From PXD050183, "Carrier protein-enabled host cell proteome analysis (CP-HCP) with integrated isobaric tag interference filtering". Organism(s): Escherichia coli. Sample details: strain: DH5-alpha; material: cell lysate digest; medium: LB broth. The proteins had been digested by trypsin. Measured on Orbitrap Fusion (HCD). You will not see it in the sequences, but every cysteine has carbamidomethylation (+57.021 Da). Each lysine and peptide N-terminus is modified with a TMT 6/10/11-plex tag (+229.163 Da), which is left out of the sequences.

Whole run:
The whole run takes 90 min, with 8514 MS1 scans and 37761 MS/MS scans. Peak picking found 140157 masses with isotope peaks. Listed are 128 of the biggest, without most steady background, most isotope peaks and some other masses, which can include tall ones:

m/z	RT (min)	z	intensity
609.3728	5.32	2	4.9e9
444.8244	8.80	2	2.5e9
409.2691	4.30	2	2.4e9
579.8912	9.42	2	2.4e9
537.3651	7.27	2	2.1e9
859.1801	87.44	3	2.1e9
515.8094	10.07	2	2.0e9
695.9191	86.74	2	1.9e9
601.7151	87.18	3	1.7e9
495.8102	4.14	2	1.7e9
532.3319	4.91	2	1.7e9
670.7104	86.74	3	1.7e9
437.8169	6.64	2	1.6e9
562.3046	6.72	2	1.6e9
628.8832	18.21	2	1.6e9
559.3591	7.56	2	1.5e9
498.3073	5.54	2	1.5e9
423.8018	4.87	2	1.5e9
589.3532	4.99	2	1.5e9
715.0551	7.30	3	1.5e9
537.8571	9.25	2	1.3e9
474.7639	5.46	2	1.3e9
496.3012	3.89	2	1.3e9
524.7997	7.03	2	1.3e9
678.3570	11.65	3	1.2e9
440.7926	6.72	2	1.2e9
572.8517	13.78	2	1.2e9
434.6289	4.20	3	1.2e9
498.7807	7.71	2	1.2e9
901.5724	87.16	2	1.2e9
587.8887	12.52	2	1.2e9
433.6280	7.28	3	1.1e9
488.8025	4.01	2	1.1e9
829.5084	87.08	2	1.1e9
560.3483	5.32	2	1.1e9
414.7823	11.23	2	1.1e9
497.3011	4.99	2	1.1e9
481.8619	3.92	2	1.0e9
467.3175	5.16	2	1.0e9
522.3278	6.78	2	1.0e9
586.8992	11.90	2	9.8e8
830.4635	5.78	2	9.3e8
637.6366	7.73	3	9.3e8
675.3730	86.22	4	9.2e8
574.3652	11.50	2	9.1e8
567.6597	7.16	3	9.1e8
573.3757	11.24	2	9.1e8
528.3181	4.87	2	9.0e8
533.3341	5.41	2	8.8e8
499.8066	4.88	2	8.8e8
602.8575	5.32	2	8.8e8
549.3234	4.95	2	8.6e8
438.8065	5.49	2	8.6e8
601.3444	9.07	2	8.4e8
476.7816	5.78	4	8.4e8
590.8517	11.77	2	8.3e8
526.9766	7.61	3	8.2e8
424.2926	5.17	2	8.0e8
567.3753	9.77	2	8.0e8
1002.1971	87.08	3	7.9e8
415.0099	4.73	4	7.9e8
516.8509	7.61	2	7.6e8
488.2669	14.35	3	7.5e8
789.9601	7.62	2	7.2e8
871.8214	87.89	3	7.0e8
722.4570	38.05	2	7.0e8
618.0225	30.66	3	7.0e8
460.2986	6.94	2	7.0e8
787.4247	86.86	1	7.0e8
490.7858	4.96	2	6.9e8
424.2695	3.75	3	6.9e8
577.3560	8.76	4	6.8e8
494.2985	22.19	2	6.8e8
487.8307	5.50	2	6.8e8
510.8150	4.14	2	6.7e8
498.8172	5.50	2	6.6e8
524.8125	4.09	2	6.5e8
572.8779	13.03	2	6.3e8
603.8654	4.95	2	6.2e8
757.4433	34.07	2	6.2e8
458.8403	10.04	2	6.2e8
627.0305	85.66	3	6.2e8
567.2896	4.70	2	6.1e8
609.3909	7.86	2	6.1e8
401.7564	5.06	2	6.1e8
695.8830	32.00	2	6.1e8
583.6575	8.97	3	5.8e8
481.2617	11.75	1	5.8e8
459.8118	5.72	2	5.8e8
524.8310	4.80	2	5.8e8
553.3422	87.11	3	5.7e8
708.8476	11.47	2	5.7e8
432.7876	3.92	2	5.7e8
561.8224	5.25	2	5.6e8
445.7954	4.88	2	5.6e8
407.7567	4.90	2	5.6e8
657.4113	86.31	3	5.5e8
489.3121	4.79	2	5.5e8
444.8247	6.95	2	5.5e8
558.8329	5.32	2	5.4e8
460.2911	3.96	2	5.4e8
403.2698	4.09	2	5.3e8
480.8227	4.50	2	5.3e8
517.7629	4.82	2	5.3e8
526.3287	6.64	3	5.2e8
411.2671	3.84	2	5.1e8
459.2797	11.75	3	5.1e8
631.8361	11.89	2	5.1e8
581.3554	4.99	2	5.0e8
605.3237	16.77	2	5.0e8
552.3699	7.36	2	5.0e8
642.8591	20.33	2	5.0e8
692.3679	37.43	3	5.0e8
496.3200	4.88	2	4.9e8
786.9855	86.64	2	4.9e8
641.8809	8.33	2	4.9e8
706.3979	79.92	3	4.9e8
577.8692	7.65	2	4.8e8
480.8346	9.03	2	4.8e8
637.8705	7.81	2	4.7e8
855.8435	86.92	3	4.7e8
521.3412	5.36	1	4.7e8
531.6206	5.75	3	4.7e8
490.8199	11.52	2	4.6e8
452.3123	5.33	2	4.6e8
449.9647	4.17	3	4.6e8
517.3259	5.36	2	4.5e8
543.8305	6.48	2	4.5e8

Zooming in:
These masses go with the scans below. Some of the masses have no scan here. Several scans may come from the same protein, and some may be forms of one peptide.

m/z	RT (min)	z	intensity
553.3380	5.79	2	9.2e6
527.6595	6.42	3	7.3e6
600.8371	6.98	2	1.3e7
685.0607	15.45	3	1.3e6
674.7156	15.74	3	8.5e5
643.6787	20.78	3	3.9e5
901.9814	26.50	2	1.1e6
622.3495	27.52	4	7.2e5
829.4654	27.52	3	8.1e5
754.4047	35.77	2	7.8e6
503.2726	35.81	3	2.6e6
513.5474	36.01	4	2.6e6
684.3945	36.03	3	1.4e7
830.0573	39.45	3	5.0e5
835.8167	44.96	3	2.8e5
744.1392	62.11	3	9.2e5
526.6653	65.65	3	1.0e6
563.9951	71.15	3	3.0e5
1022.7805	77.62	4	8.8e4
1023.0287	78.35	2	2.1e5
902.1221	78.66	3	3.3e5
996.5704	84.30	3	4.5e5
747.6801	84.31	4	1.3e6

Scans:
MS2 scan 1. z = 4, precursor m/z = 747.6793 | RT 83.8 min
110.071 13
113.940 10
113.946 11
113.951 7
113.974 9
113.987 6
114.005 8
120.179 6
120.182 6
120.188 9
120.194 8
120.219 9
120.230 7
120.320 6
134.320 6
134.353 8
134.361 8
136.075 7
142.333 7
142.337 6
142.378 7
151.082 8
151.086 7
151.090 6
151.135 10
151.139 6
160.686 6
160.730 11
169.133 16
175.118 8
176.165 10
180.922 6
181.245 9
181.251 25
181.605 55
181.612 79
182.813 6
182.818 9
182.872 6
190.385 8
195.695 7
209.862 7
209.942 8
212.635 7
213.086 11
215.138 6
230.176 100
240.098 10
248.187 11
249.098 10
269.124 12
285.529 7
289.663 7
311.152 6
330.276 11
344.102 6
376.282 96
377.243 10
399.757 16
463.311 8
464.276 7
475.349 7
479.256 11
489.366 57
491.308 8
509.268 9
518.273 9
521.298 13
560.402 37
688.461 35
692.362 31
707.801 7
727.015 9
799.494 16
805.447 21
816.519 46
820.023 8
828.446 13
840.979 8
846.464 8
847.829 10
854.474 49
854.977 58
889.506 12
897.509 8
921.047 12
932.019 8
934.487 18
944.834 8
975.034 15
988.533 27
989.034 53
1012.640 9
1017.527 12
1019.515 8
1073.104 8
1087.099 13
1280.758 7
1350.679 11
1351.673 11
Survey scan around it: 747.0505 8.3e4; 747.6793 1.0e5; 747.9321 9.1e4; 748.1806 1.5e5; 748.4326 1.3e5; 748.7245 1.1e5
Likeliest peptide: FSGGNLETLSDKPGNPVQQALK (0.99)
Fragment annotation: 376.282: y1 | 377.243: b1 | 464.276: b2 | 489.366: y2 | 521.298: b3 | 560.402: y3 | 688.461: y4 | 692.362: b5 | 799.494: y5-17 | 805.447: b6 | 816.519: y5 | 854.474: b12^2+ | 854.977: b12^2+ iso1 | 934.487: b7 | 988.533: b15^2+ | 989.034: b15^2+ iso1 | 1012.640: y7 | 1017.527: b8-18 | 1280.758: y10 | 1350.679: b11 | 1351.673: b11 iso1

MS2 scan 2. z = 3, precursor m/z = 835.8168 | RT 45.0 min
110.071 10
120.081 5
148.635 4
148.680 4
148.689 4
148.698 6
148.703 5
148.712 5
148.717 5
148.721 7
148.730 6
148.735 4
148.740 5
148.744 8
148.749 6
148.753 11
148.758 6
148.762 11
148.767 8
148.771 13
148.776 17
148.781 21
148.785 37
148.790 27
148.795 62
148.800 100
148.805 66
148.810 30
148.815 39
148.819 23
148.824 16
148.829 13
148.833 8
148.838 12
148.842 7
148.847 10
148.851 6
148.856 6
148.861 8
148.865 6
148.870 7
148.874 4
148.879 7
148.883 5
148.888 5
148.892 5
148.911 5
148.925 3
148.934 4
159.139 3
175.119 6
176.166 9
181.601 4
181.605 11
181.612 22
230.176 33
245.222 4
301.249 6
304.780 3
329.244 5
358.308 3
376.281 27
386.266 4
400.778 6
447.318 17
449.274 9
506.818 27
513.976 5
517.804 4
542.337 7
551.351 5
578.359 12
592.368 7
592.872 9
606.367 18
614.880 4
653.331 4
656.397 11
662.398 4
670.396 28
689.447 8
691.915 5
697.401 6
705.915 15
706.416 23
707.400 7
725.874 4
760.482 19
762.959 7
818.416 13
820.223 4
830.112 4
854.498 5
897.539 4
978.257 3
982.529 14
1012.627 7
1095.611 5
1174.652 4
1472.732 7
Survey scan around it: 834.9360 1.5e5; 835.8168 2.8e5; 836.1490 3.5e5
Likeliest peptide: VKNPDAQQAIFQEMAK (0.99)
Fragment annotation: 120.081: immonium F | 301.249: a1 | 329.244: b1 | 376.281: y1 | 400.778: b3^2+ | 447.318: y2 | 506.818: b5^2+ | 542.337: b6^2+ | 578.359: y3 | 606.367: b7^2+ | 670.396: b8^2+ | 697.401: b9-17^2+ | 705.915: b9^2+ | 706.416: b9^2+ iso1 | 707.400: y4 | 982.529: y6 | 1012.627: b5 | 1095.611: y7

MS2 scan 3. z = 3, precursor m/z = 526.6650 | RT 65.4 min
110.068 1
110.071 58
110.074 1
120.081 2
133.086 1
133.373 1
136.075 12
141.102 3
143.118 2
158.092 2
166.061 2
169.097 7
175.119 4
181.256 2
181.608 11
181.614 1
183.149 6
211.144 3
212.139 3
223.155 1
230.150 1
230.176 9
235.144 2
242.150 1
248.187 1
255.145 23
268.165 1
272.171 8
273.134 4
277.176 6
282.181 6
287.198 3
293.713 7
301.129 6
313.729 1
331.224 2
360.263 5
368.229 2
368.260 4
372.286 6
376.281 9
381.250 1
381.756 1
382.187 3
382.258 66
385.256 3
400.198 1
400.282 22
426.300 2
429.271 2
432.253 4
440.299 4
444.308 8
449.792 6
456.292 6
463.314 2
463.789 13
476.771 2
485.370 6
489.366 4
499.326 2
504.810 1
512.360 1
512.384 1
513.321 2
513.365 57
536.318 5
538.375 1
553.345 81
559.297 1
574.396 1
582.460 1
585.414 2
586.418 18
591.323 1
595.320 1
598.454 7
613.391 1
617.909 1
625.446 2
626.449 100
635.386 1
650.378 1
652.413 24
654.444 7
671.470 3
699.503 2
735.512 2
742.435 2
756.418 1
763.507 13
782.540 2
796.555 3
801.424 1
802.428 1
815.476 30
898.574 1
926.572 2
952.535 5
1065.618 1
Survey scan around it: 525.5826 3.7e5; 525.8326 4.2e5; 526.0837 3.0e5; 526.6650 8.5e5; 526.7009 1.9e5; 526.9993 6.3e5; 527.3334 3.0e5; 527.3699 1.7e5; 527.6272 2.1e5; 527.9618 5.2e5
Likeliest peptide: GIIIHYVPALPR (0.99)
Fragment annotation: 110.071: immonium H | 136.075: immonium Y | 141.102: int. PA-28 | 158.092: y1-17 | 169.097: int. PA | 175.119: y1 | 183.149: int. LP-28 | 211.144: int. LP | 255.145: y2-17 | 268.165: int. VPA | 272.171: y2 | 273.134: int. HY-28 | 277.176: y5^2+ | 282.181: int. PAL | 301.129: int. HY | 368.229: y3-17 | 381.250: int. VPAL | 382.258: b5^2+ | 385.256: y3 | 400.198: int. HYV | 456.292: y4 | 463.789: b6^2+ | 476.771: y8^2+ | 513.321: b7^2+ | 536.318: y5-17 | 553.345: y5 | 626.449: b4 | 635.386: y6-17 | 652.413: y6 | 735.512: a5 | 763.507: b5 | 815.476: y7 | 898.574: a6 | 926.572: b6 | 952.535: y8 | 1065.618: y9

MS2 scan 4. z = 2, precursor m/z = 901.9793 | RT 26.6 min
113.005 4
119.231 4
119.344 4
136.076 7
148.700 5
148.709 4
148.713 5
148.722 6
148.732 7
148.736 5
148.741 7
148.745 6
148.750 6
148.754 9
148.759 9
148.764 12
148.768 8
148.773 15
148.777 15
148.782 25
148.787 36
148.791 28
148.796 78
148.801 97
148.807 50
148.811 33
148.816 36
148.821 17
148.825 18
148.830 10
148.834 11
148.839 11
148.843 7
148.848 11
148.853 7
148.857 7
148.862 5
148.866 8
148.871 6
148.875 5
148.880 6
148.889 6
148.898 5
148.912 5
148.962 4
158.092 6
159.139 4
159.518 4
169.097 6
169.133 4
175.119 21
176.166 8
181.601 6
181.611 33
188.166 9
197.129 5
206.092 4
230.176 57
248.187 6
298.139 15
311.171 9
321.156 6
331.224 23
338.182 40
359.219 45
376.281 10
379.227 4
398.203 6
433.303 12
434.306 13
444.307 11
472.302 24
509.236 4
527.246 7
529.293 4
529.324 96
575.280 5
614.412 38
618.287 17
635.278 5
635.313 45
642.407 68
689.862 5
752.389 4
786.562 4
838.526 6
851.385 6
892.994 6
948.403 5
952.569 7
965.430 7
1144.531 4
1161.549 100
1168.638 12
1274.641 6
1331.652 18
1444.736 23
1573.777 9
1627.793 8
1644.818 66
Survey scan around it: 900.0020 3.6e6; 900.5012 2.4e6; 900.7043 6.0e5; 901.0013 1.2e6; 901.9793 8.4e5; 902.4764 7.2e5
Likeliest peptide: ELGIPVNSEPAEYR (0.99)
Fragment annotation: 136.076: immonium Y | 158.092: y1-17 | 175.119: y1 | 298.139: int. EPA | 311.171: int. PVN | 321.156: y2-17 | 331.224: a1 | 338.182: y2 | 359.219: b1 | 398.203: int. PVNS | 444.307: a2 | 472.302: b2 | 527.246: int. PVNSE | 529.324: b3 | 618.287: y5-17 | 635.313: y5 | 642.407: b4 | 838.526: b6 | 851.385: y7 | 948.403: y8-17 | 952.569: b7 | 965.430: y8 | 1144.531: y10-17 | 1161.549: y10 | 1168.638: b9 | 1274.641: y11 | 1331.652: y12 | 1444.736: y13

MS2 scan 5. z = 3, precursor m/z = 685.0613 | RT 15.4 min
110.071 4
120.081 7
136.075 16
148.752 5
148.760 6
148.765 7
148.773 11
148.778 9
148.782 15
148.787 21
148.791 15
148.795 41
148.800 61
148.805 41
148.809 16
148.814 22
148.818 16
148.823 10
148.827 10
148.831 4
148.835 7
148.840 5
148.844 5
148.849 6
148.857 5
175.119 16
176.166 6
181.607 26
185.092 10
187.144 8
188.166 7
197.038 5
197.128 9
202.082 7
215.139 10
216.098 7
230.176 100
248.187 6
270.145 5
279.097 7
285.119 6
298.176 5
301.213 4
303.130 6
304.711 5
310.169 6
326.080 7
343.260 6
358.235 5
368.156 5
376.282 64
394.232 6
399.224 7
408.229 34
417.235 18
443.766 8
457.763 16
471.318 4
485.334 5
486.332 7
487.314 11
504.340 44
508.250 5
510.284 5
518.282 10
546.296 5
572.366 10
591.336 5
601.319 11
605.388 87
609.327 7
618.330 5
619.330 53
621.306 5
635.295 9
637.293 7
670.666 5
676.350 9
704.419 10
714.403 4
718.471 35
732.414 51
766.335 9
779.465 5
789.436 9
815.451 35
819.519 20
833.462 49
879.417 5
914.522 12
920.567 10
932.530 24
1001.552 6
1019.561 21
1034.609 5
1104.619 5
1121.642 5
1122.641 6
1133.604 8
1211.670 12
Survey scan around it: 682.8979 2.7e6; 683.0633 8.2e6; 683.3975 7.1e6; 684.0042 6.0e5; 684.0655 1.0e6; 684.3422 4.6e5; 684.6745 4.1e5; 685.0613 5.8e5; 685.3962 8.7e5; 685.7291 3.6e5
Likeliest peptide: SGSGTLTVSNTTLTQK (0.99)
Fragment annotation: 202.082: int. GSG | 285.119: int. SNT-18 | 303.130: int. SNT | 376.282: y1 | 417.235: int. TTLT | 487.314: y2-17 | 504.340: y2 | 518.282: b4 | 591.336: a5 | 601.319: b5-18 | 605.388: y3 | 619.330: b5 | 704.419: a6 | 714.403: b6-18 | 718.471: y4 | 732.414: b6 | 815.451: b7-18 | 819.519: y5 | 833.462: b7 | 914.522: b8-18 | 920.567: y6 | 932.530: b8 | 1001.552: b9-18 | 1019.561: b9 | 1034.609: y7 | 1104.619: y8-17 | 1121.642: y8 | 1122.641: y8 iso1 | 1133.604: b10

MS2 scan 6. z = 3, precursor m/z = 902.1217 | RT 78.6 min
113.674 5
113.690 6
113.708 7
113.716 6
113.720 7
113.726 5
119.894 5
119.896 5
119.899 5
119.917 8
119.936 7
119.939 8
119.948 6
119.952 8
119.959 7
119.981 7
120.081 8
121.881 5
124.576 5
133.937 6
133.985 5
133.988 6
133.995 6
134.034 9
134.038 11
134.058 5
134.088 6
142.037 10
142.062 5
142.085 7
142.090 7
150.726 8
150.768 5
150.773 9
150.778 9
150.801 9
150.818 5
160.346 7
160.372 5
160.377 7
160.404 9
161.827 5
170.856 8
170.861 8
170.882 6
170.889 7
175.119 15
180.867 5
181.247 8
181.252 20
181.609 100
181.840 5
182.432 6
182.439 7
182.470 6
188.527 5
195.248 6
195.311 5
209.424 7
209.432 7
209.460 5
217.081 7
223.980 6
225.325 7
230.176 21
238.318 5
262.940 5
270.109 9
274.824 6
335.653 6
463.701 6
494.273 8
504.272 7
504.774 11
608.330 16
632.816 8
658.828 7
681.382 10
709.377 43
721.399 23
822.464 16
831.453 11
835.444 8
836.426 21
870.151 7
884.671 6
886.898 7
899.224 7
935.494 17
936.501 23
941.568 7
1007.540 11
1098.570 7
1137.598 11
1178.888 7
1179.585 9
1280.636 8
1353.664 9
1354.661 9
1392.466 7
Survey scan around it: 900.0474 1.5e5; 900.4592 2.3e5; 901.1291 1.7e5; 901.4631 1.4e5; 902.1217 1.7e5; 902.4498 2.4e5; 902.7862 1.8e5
Likeliest peptide: GSSFTLNAGDTATDTTVN(deam)GGLFTAR (0.98)
Fragment annotation: 120.081: immonium F | 175.119: y1 | 494.273: y4 | 608.330: b4 | 681.382: a5 | 709.377: b5 | 721.399: y7 | 822.464: b6 | 836.426: y8 | 935.494: y9 | 936.501: b7 | 1007.540: b8 | 1137.598: y11 | 1179.585: b10 | 1280.636: b11 | 1353.664: y13 | 1354.661: y13 iso1

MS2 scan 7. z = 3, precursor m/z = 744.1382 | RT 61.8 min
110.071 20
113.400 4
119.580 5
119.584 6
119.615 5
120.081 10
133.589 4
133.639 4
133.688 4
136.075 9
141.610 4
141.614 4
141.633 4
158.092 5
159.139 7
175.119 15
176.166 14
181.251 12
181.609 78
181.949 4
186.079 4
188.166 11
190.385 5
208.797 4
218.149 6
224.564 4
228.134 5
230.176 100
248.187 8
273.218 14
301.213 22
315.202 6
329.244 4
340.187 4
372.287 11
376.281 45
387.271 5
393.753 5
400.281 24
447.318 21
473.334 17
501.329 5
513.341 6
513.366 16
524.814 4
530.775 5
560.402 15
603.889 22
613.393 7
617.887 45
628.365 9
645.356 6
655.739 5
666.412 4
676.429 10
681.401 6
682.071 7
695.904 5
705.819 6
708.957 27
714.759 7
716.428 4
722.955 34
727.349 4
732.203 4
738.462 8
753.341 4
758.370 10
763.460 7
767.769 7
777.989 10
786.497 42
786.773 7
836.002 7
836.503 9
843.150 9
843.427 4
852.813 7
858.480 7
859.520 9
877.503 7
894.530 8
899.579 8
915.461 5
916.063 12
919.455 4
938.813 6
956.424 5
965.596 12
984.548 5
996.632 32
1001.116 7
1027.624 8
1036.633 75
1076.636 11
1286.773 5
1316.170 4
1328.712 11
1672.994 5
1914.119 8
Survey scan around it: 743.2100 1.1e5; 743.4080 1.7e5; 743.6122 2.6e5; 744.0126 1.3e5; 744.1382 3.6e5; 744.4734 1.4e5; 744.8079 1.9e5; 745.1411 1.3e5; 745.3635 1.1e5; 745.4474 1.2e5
Likeliest peptide: AVIYSNKPLPELAK (0.99)
Fragment annotation: 136.075: immonium Y | 273.218: a1 | 301.213: b1 | 340.187: int. LPE | 372.287: a2 | 376.281: y1 | 393.753: y5^2+ | 400.281: b2 | 447.318: y2 | 513.366: b3 | 560.402: y3 | 617.887: b7^2+ | 666.412: b8^2+ | 676.429: b4 | 722.955: b9^2+ | 738.462: prec-17^3+ | 763.460: b5 | 777.989: y10^2+ | 786.497: y5 | 836.002: b11^2+ | 836.503: b11^2+ iso1 | 859.520: y11^2+ | 877.503: b6 | 899.579: y6 | 916.063: y12^2+ | 965.596: y13^2+ | 996.632: y7

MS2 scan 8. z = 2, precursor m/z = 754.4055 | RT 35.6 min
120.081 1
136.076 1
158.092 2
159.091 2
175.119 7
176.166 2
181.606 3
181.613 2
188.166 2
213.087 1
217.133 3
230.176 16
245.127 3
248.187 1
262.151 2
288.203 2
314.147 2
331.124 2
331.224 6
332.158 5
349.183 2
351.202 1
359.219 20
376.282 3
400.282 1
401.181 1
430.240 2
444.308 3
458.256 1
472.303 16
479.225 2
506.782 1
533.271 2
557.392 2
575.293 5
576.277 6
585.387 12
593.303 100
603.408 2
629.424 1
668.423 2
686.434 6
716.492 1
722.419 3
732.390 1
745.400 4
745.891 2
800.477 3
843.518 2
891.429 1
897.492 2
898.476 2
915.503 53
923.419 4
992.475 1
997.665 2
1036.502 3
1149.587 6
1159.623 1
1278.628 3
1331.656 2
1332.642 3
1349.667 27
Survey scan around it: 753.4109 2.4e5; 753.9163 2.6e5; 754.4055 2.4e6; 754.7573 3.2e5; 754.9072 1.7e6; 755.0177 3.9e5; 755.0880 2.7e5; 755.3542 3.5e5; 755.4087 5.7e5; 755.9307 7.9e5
Likeliest peptide: ELLTNDPFSSR (0.99)
Fragment annotation: 120.081: immonium F | 158.092: y1-17 | 175.119: y1 | 213.087: int. DP | 245.127: y2-17 | 262.151: y2 | 331.124: int. TND | 331.224: a1 | 332.158: y3-17 | 349.183: y3 | 359.219: b1 | 444.308: a2 | 472.303: b2 | 479.225: y4-17 | 557.392: a3 | 575.293: y10^2+ | 576.277: y5-17 | 585.387: b3 | 593.303: y5 | 668.423: b4-18 | 686.434: b4 | 745.400: prec-18^2+ | 745.891: prec-17^2+ | 800.477: b5 | 897.492: b6-18 | 898.476: b6-17 | 915.503: b6 | 923.419: y8 | 1036.502: y9 | 1149.587: y10 | 1159.623: b8

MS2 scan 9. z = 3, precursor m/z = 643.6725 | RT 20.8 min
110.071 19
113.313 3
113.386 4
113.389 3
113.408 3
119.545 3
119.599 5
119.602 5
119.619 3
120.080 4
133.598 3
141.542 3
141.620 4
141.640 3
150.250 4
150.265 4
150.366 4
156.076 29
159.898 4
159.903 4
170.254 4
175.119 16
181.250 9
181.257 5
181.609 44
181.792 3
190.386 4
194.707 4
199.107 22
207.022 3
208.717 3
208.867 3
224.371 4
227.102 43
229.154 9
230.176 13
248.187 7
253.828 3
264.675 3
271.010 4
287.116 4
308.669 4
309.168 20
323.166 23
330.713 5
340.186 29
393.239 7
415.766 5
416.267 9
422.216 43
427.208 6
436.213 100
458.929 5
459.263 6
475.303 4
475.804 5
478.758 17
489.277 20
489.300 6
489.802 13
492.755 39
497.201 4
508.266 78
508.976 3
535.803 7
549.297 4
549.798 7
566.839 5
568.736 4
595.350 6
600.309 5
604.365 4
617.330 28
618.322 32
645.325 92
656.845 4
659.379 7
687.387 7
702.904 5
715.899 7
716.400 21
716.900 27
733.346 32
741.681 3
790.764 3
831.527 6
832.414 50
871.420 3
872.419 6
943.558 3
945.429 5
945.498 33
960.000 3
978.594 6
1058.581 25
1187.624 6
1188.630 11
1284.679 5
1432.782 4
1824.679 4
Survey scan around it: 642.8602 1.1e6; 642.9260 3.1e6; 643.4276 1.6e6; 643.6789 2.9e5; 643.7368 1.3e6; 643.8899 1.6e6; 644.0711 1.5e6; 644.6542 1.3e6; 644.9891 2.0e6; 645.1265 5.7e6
Likeliest peptide: YDHPELIVDESNLR (0.99)
Fragment annotation: 110.071: immonium H | 175.119: y1 | 199.107: int. PE-28 | 227.102: int. PE | 323.166: b3^2+ | 340.186: int. PEL | 393.239: b1 | 427.208: b5-18^2+ | 436.213: b5^2+ | 489.277: y4 | 492.755: b6^2+ | 508.266: b2 | 549.297: b7^2+ | 600.309: y5-18 | 617.330: a3 | 618.322: y5 | 645.325: b3 | 733.346: y6 | 832.414: y7 | 871.420: b5 | 945.498: y8 | 1058.581: y9 | 1187.624: y10 | 1284.679: y11

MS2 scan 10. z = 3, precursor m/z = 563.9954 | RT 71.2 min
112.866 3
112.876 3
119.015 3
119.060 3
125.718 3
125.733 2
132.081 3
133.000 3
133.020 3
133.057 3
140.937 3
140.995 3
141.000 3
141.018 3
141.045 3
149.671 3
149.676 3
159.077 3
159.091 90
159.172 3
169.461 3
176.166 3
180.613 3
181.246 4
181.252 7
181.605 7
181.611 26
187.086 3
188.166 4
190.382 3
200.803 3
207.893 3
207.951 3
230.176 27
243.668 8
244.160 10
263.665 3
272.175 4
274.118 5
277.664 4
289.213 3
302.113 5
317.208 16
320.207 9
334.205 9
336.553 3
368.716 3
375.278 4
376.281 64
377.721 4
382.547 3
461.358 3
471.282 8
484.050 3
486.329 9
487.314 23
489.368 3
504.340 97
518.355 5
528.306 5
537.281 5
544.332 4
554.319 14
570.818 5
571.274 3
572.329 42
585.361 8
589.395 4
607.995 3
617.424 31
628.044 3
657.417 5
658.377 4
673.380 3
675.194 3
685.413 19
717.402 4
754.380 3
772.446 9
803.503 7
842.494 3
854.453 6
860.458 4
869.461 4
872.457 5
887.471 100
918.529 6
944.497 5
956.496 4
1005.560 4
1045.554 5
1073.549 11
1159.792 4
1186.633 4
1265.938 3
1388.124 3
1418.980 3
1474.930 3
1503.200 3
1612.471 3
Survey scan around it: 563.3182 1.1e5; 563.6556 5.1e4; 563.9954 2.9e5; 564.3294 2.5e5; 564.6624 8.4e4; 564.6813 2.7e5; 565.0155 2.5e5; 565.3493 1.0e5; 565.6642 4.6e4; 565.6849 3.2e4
Likeliest peptide: SPGTLSDWLQK (0.99)
Fragment annotation: 159.077: int. GT | 159.091: immonium W | 244.160: y2-17^2+ | 274.118: int. DW-28 | 289.213: a1 | 302.113: int. DW | 317.208: b1 | 376.281: y1 | 471.282: b3 | 486.329: y2-18 | 487.314: y2-17 | 504.340: y2 | 544.332: a4 | 554.319: b4-18 | 571.274: int. PGTLSD | 572.329: b4 | 617.424: y3 | 657.417: a5 | 685.413: b5 | 772.446: b6 | 803.503: y4 | 869.461: b7-18 | 887.471: b7 | 918.529: y5 | 1005.560: y6 | 1045.554: a8 | 1073.549: b8 | 1186.633: b9

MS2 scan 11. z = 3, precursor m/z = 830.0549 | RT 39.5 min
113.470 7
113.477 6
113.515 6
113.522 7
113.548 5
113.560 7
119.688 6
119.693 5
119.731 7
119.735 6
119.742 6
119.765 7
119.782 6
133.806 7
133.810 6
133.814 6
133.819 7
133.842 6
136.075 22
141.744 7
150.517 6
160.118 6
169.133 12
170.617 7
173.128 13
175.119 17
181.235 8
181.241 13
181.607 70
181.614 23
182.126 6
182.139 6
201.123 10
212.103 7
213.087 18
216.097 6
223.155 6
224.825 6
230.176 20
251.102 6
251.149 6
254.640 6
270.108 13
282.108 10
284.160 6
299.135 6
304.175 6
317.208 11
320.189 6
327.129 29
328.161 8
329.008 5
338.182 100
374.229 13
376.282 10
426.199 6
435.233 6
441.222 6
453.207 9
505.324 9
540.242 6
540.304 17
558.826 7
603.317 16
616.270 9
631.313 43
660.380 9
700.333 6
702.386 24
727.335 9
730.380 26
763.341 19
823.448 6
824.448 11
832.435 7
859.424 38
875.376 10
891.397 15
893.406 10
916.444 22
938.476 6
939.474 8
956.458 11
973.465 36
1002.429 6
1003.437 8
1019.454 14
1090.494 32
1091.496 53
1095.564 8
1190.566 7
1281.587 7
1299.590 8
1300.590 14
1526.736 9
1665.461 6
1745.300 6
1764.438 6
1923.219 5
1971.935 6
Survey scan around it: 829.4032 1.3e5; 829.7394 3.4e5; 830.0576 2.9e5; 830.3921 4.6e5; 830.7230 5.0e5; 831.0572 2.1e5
Likeliest peptide: SGPCVEGGPDNVAQQFYDYR (0.99)
Fragment annotation: 136.075: immonium Y | 175.119: y1 | 212.103: int. GGP | 270.108: int. GPD | 317.208: b1 | 327.129: int. PDN | 328.161: int. AQQ | 338.182: y2 | 374.229: b2 | 426.199: int. PDNV | 453.207: y3 | 603.317: a4 | 616.270: y4 | 631.313: b4 | 702.386: a5 | 730.380: b5 | 763.341: y5 | 859.424: b6 | 891.397: y6 | 916.444: b7 | 973.465: b8 | 1002.429: y7-17 | 1003.437: y7-17 iso1 | 1019.454: y7 | 1090.494: y8 | 1281.587: b11-18 | 1299.590: b11

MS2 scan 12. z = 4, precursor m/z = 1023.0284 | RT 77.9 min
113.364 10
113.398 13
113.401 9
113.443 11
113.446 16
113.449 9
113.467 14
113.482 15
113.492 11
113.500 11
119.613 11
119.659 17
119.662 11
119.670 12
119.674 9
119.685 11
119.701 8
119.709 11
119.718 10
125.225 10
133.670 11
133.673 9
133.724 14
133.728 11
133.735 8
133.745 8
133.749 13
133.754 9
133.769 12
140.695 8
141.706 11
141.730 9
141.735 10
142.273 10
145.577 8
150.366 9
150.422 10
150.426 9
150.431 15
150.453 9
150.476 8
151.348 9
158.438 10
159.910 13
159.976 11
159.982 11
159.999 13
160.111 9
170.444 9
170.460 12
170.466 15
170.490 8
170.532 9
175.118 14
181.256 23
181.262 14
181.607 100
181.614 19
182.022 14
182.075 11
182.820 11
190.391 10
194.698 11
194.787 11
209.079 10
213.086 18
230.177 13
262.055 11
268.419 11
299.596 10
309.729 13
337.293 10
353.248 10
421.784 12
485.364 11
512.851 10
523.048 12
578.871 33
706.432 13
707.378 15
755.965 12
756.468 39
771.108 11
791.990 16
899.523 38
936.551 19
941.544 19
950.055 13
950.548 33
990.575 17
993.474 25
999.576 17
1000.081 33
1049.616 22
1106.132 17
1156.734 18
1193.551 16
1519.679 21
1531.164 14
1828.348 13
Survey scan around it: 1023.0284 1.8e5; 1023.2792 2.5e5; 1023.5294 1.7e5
Likeliest peptide: GWQVVKPGTVATDTVVNTGAEGGPDAENGDTGQFVR with an M+1 precursor (0.85) or something unlisted (0.15)
Fragment annotation: 175.118: y1 | 578.871: b6^2+ | 706.432: b9^2+ | 707.378: y6 | 755.965: b10^2+ | 756.468: b10^2+ iso1 | 899.523: b13^2+ | 941.544: b14-17^2+ | 950.055: b14^2+ | 990.575: b15-18^2+ | 993.474: y9 | 999.576: b15^2+ | 1000.081: b15^2+ iso1 | 1106.132: b17^2+ | 1156.734: b6 | 1193.551: y11 | 1519.679: y15

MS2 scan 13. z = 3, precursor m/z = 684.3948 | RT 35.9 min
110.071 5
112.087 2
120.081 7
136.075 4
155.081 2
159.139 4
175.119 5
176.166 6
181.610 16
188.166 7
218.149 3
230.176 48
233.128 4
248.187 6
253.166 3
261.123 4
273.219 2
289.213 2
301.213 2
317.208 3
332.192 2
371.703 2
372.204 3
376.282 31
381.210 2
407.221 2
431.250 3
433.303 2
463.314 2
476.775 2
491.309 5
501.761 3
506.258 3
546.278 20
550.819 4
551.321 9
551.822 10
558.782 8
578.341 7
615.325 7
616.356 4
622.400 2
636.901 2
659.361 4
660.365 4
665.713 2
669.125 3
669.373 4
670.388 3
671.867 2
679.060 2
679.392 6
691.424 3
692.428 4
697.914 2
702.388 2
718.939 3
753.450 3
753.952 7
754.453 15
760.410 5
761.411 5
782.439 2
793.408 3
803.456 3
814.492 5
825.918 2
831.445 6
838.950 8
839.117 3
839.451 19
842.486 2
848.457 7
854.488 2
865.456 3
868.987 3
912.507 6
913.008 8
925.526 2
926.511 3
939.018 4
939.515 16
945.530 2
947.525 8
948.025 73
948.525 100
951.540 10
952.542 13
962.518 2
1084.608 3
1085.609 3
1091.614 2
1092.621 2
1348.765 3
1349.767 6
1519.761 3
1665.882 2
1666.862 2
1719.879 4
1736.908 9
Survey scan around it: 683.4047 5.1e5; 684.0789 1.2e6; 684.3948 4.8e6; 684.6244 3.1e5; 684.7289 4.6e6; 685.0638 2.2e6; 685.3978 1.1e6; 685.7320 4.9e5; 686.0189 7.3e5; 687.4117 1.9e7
Likeliest peptide: SNDITALRPYLSDK (0.99)
Fragment annotation: 112.087: immonium R-17 | 136.075: immonium Y | 289.213: a1 | 317.208: b1 | 376.282: y1 | 431.250: b2 | 491.309: y2 | 546.278: b3 | 550.819: b8^2+ | 578.341: y3 | 659.361: b4 | 671.867: b10-18^2+ | 691.424: y4 | 753.450: y11^2+ | 760.410: b5 | 803.456: a6 | 831.445: b6 | 854.488: y5 | 926.511: b7-18 | 951.540: y6

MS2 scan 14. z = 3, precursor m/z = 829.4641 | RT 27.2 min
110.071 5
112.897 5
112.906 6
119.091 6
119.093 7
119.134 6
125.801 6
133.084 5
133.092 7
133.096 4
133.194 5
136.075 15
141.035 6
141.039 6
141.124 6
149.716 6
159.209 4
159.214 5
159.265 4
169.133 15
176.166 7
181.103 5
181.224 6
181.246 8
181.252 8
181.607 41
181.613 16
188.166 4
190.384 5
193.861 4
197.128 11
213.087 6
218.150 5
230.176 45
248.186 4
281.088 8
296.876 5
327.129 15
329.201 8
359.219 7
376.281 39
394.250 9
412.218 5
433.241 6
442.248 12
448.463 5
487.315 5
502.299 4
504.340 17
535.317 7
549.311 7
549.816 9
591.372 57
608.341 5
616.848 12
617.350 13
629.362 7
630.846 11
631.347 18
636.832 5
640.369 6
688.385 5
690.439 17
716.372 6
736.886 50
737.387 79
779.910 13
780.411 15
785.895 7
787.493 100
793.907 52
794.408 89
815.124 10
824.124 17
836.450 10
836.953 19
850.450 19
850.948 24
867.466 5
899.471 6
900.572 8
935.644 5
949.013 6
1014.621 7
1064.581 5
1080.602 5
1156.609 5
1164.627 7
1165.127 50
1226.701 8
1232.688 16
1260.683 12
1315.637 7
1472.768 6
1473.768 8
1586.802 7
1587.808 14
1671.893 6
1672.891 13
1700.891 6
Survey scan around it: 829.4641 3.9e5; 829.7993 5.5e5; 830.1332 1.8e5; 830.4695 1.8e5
Likeliest peptide: EAARPEITYPDNLPVSQK (0.99)
Fragment annotation: 136.075: immonium Y | 169.133: int. PV-28 | 197.128: int. PV | 213.087: int. PD | 327.129: int. PDN | 329.201: b4^2+ | 359.219: b1 | 376.281: y1 | 394.250: y5^2+ | 433.241: b6-18^2+ | 442.248: b6^2+ | 487.315: y2-17 | 504.340: y2 | 549.311: b8^2+ | 549.816: b8^2+ iso1 | 591.372: y3 | 630.846: b9^2+ | 640.369: b4-17 | 690.439: y4 | 736.886: b11^2+ | 737.387: y11-17^2+ | 787.493: y5 | 793.907: b12^2+ | 794.408: b12^2+ iso1 | 850.450: b13^2+ | 850.948: b13^2+ iso1 | 900.572: y6 | 1014.621: y7 | 1064.581: y17^2+ | 1080.602: b8-17 | 1226.701: y9 | 1232.688: a9 | 1260.683: b9 | 1472.768: b11 | 1473.768: y11-17 | 1586.802: b12

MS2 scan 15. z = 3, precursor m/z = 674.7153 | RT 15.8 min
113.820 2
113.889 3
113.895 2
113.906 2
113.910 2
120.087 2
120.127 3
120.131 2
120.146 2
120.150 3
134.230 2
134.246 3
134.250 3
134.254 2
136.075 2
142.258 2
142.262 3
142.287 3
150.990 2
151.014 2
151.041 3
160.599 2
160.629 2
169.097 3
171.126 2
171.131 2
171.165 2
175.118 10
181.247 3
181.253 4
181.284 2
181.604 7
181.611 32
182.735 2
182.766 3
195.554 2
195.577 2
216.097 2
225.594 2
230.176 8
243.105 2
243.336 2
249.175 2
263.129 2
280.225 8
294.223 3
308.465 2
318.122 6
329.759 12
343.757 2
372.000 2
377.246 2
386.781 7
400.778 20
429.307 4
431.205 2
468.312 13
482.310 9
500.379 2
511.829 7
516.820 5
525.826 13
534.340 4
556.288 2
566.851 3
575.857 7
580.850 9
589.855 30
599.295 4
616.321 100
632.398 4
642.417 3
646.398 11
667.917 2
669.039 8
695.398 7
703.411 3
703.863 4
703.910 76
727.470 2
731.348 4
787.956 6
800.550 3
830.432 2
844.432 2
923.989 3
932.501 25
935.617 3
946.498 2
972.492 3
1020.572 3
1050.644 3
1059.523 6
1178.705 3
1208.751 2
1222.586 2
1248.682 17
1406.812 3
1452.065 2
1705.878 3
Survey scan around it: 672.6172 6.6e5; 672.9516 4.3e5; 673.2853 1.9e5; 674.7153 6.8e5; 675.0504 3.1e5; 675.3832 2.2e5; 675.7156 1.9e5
Likeliest peptide: KVNYSQIDPALCR (0.99)
Fragment annotation: 136.075: immonium Y | 169.097: int. PA | 175.118: y1 | 294.223: b1^2+ | 318.122: y2-17 | 343.757: b2^2+ | 400.778: b3^2+ | 431.205: y3-17 | 482.310: b4^2+ | 516.820: b5-18^2+ | 525.826: b5^2+ | 580.850: b6-18^2+ | 589.855: b6^2+ | 599.295: y5-17 | 616.321: y5 | 646.398: b7^2+ | 669.039: prec-17^3+ | 695.398: b8-17^2+ | 703.910: b8^2+ | 731.348: y6 | 787.956: b10^2+ | 800.550: b3 | 844.432: y7 | 972.492: y8 | 1050.644: b5 | 1059.523: y9 | 1178.705: b6 | 1222.586: y10 | 1406.812: b8

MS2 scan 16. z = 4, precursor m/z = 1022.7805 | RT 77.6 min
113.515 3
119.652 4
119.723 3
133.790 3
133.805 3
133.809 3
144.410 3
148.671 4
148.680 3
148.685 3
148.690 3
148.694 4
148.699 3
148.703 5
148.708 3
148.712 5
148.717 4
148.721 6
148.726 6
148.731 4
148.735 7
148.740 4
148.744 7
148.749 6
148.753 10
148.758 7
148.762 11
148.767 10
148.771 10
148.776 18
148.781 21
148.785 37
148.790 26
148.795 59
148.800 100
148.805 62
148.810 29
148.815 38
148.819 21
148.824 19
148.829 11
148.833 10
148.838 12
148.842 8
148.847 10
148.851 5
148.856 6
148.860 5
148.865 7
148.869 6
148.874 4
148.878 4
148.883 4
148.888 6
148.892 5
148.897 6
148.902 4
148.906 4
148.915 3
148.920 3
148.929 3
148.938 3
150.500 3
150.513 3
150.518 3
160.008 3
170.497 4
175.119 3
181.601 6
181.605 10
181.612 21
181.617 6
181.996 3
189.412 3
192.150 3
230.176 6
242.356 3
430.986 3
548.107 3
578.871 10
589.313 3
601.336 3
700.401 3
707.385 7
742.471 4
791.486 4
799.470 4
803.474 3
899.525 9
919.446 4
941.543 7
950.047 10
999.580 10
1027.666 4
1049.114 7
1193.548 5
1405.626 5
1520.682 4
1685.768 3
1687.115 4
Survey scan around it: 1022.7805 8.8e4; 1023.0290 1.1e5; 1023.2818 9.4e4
Likeliest peptide: GWQVVKPGTVATDTVVNTGAEGGPDAENGDTGQFVR (0.90)
Fragment annotation: 175.119: y1 | 578.871: b6^2+ | 589.313: y5-17 | 601.336: b3 | 700.401: b4 | 707.385: y6 | 791.486: b11^2+ | 799.470: b5 | 899.525: b13^2+ | 941.543: b14-17^2+ | 950.047: b14^2+ | 999.580: b15^2+ | 1049.114: b16^2+ | 1193.548: y11 | 1405.626: y13

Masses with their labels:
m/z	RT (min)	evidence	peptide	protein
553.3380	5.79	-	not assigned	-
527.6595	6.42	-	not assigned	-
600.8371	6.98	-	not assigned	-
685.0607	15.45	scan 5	SGSGTLTVSNTTLTQK	flu
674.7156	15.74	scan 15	KVNYSQIDPALCR	hrpA
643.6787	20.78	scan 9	YDHPELIVDESNLR	ptrA
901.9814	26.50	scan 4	ELGIPVNSEPAEYR	hrpA
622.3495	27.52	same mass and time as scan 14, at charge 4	EAARPEITYPDNLPVSQK	hrpA
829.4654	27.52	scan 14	EAARPEITYPDNLPVSQK	hrpA
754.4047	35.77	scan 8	ELLTNDPFSSR	ybjP
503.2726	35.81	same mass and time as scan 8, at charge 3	ELLTNDPFSSR	ybjP
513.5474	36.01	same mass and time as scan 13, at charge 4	SNDITALRPYLSDK	ybjP
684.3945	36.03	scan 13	SNDITALRPYLSDK	ybjP
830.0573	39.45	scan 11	SGPCVEGGPDNVAQQFYDYR	ybjP
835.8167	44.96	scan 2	VKNPDAQQAIFQEMAK	hrpA
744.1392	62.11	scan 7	AVIYSNKPLPELAK	ptrA
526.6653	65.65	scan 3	GIIIHYVPALPR	ptrA
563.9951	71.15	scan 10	SPGTLSDWLQK	ptrA
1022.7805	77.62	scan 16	GWQVVKPGTVATDTVVNTGAEGGPDAENGDTGQFVR	flu
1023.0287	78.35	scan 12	GWQVVKPGTVATDTVVNTGAEGGPDAENGDTGQFVR with an M+1 precursor	flu
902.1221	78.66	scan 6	GSSFTLNAGDTATDTTVN(deam)GGLFTAR	flu
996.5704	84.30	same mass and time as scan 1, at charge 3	FSGGNLETLSDKPGNPVQQALK	ptrA
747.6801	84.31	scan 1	FSGGNLETLSDKPGNPVQQALK	ptrA

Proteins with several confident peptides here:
- Scans 1, 3, 7, 9 and 10: 5 peptides of Protease 3 (ptrA, Q8X6M8). These scans cover residues 198-219, 233-246, 276-287, 319-329 and 520-533 of its 962 residues.
- Scans 2, 4, 14 and 15: 4 peptides of ATP-dependent RNA helicase HrpA (hrpA, P43329). These scans cover residues 37-52, 65-82, 607-620 and 734-746 of its 1300 residues.
- Scans 5, 6, 12 and 16: 3 peptides of Antigen 43 (flu, P39180). These scans cover residues 173-208, 420-444 and 495-510 of its 1039 residues.
- Scans 8, 11 and 13: 3 peptides of Uncharacterized lipoprotein YbjP (ybjP, P75818). These scans cover residues 33-52, 57-70 and 86-96 of its 171 residues.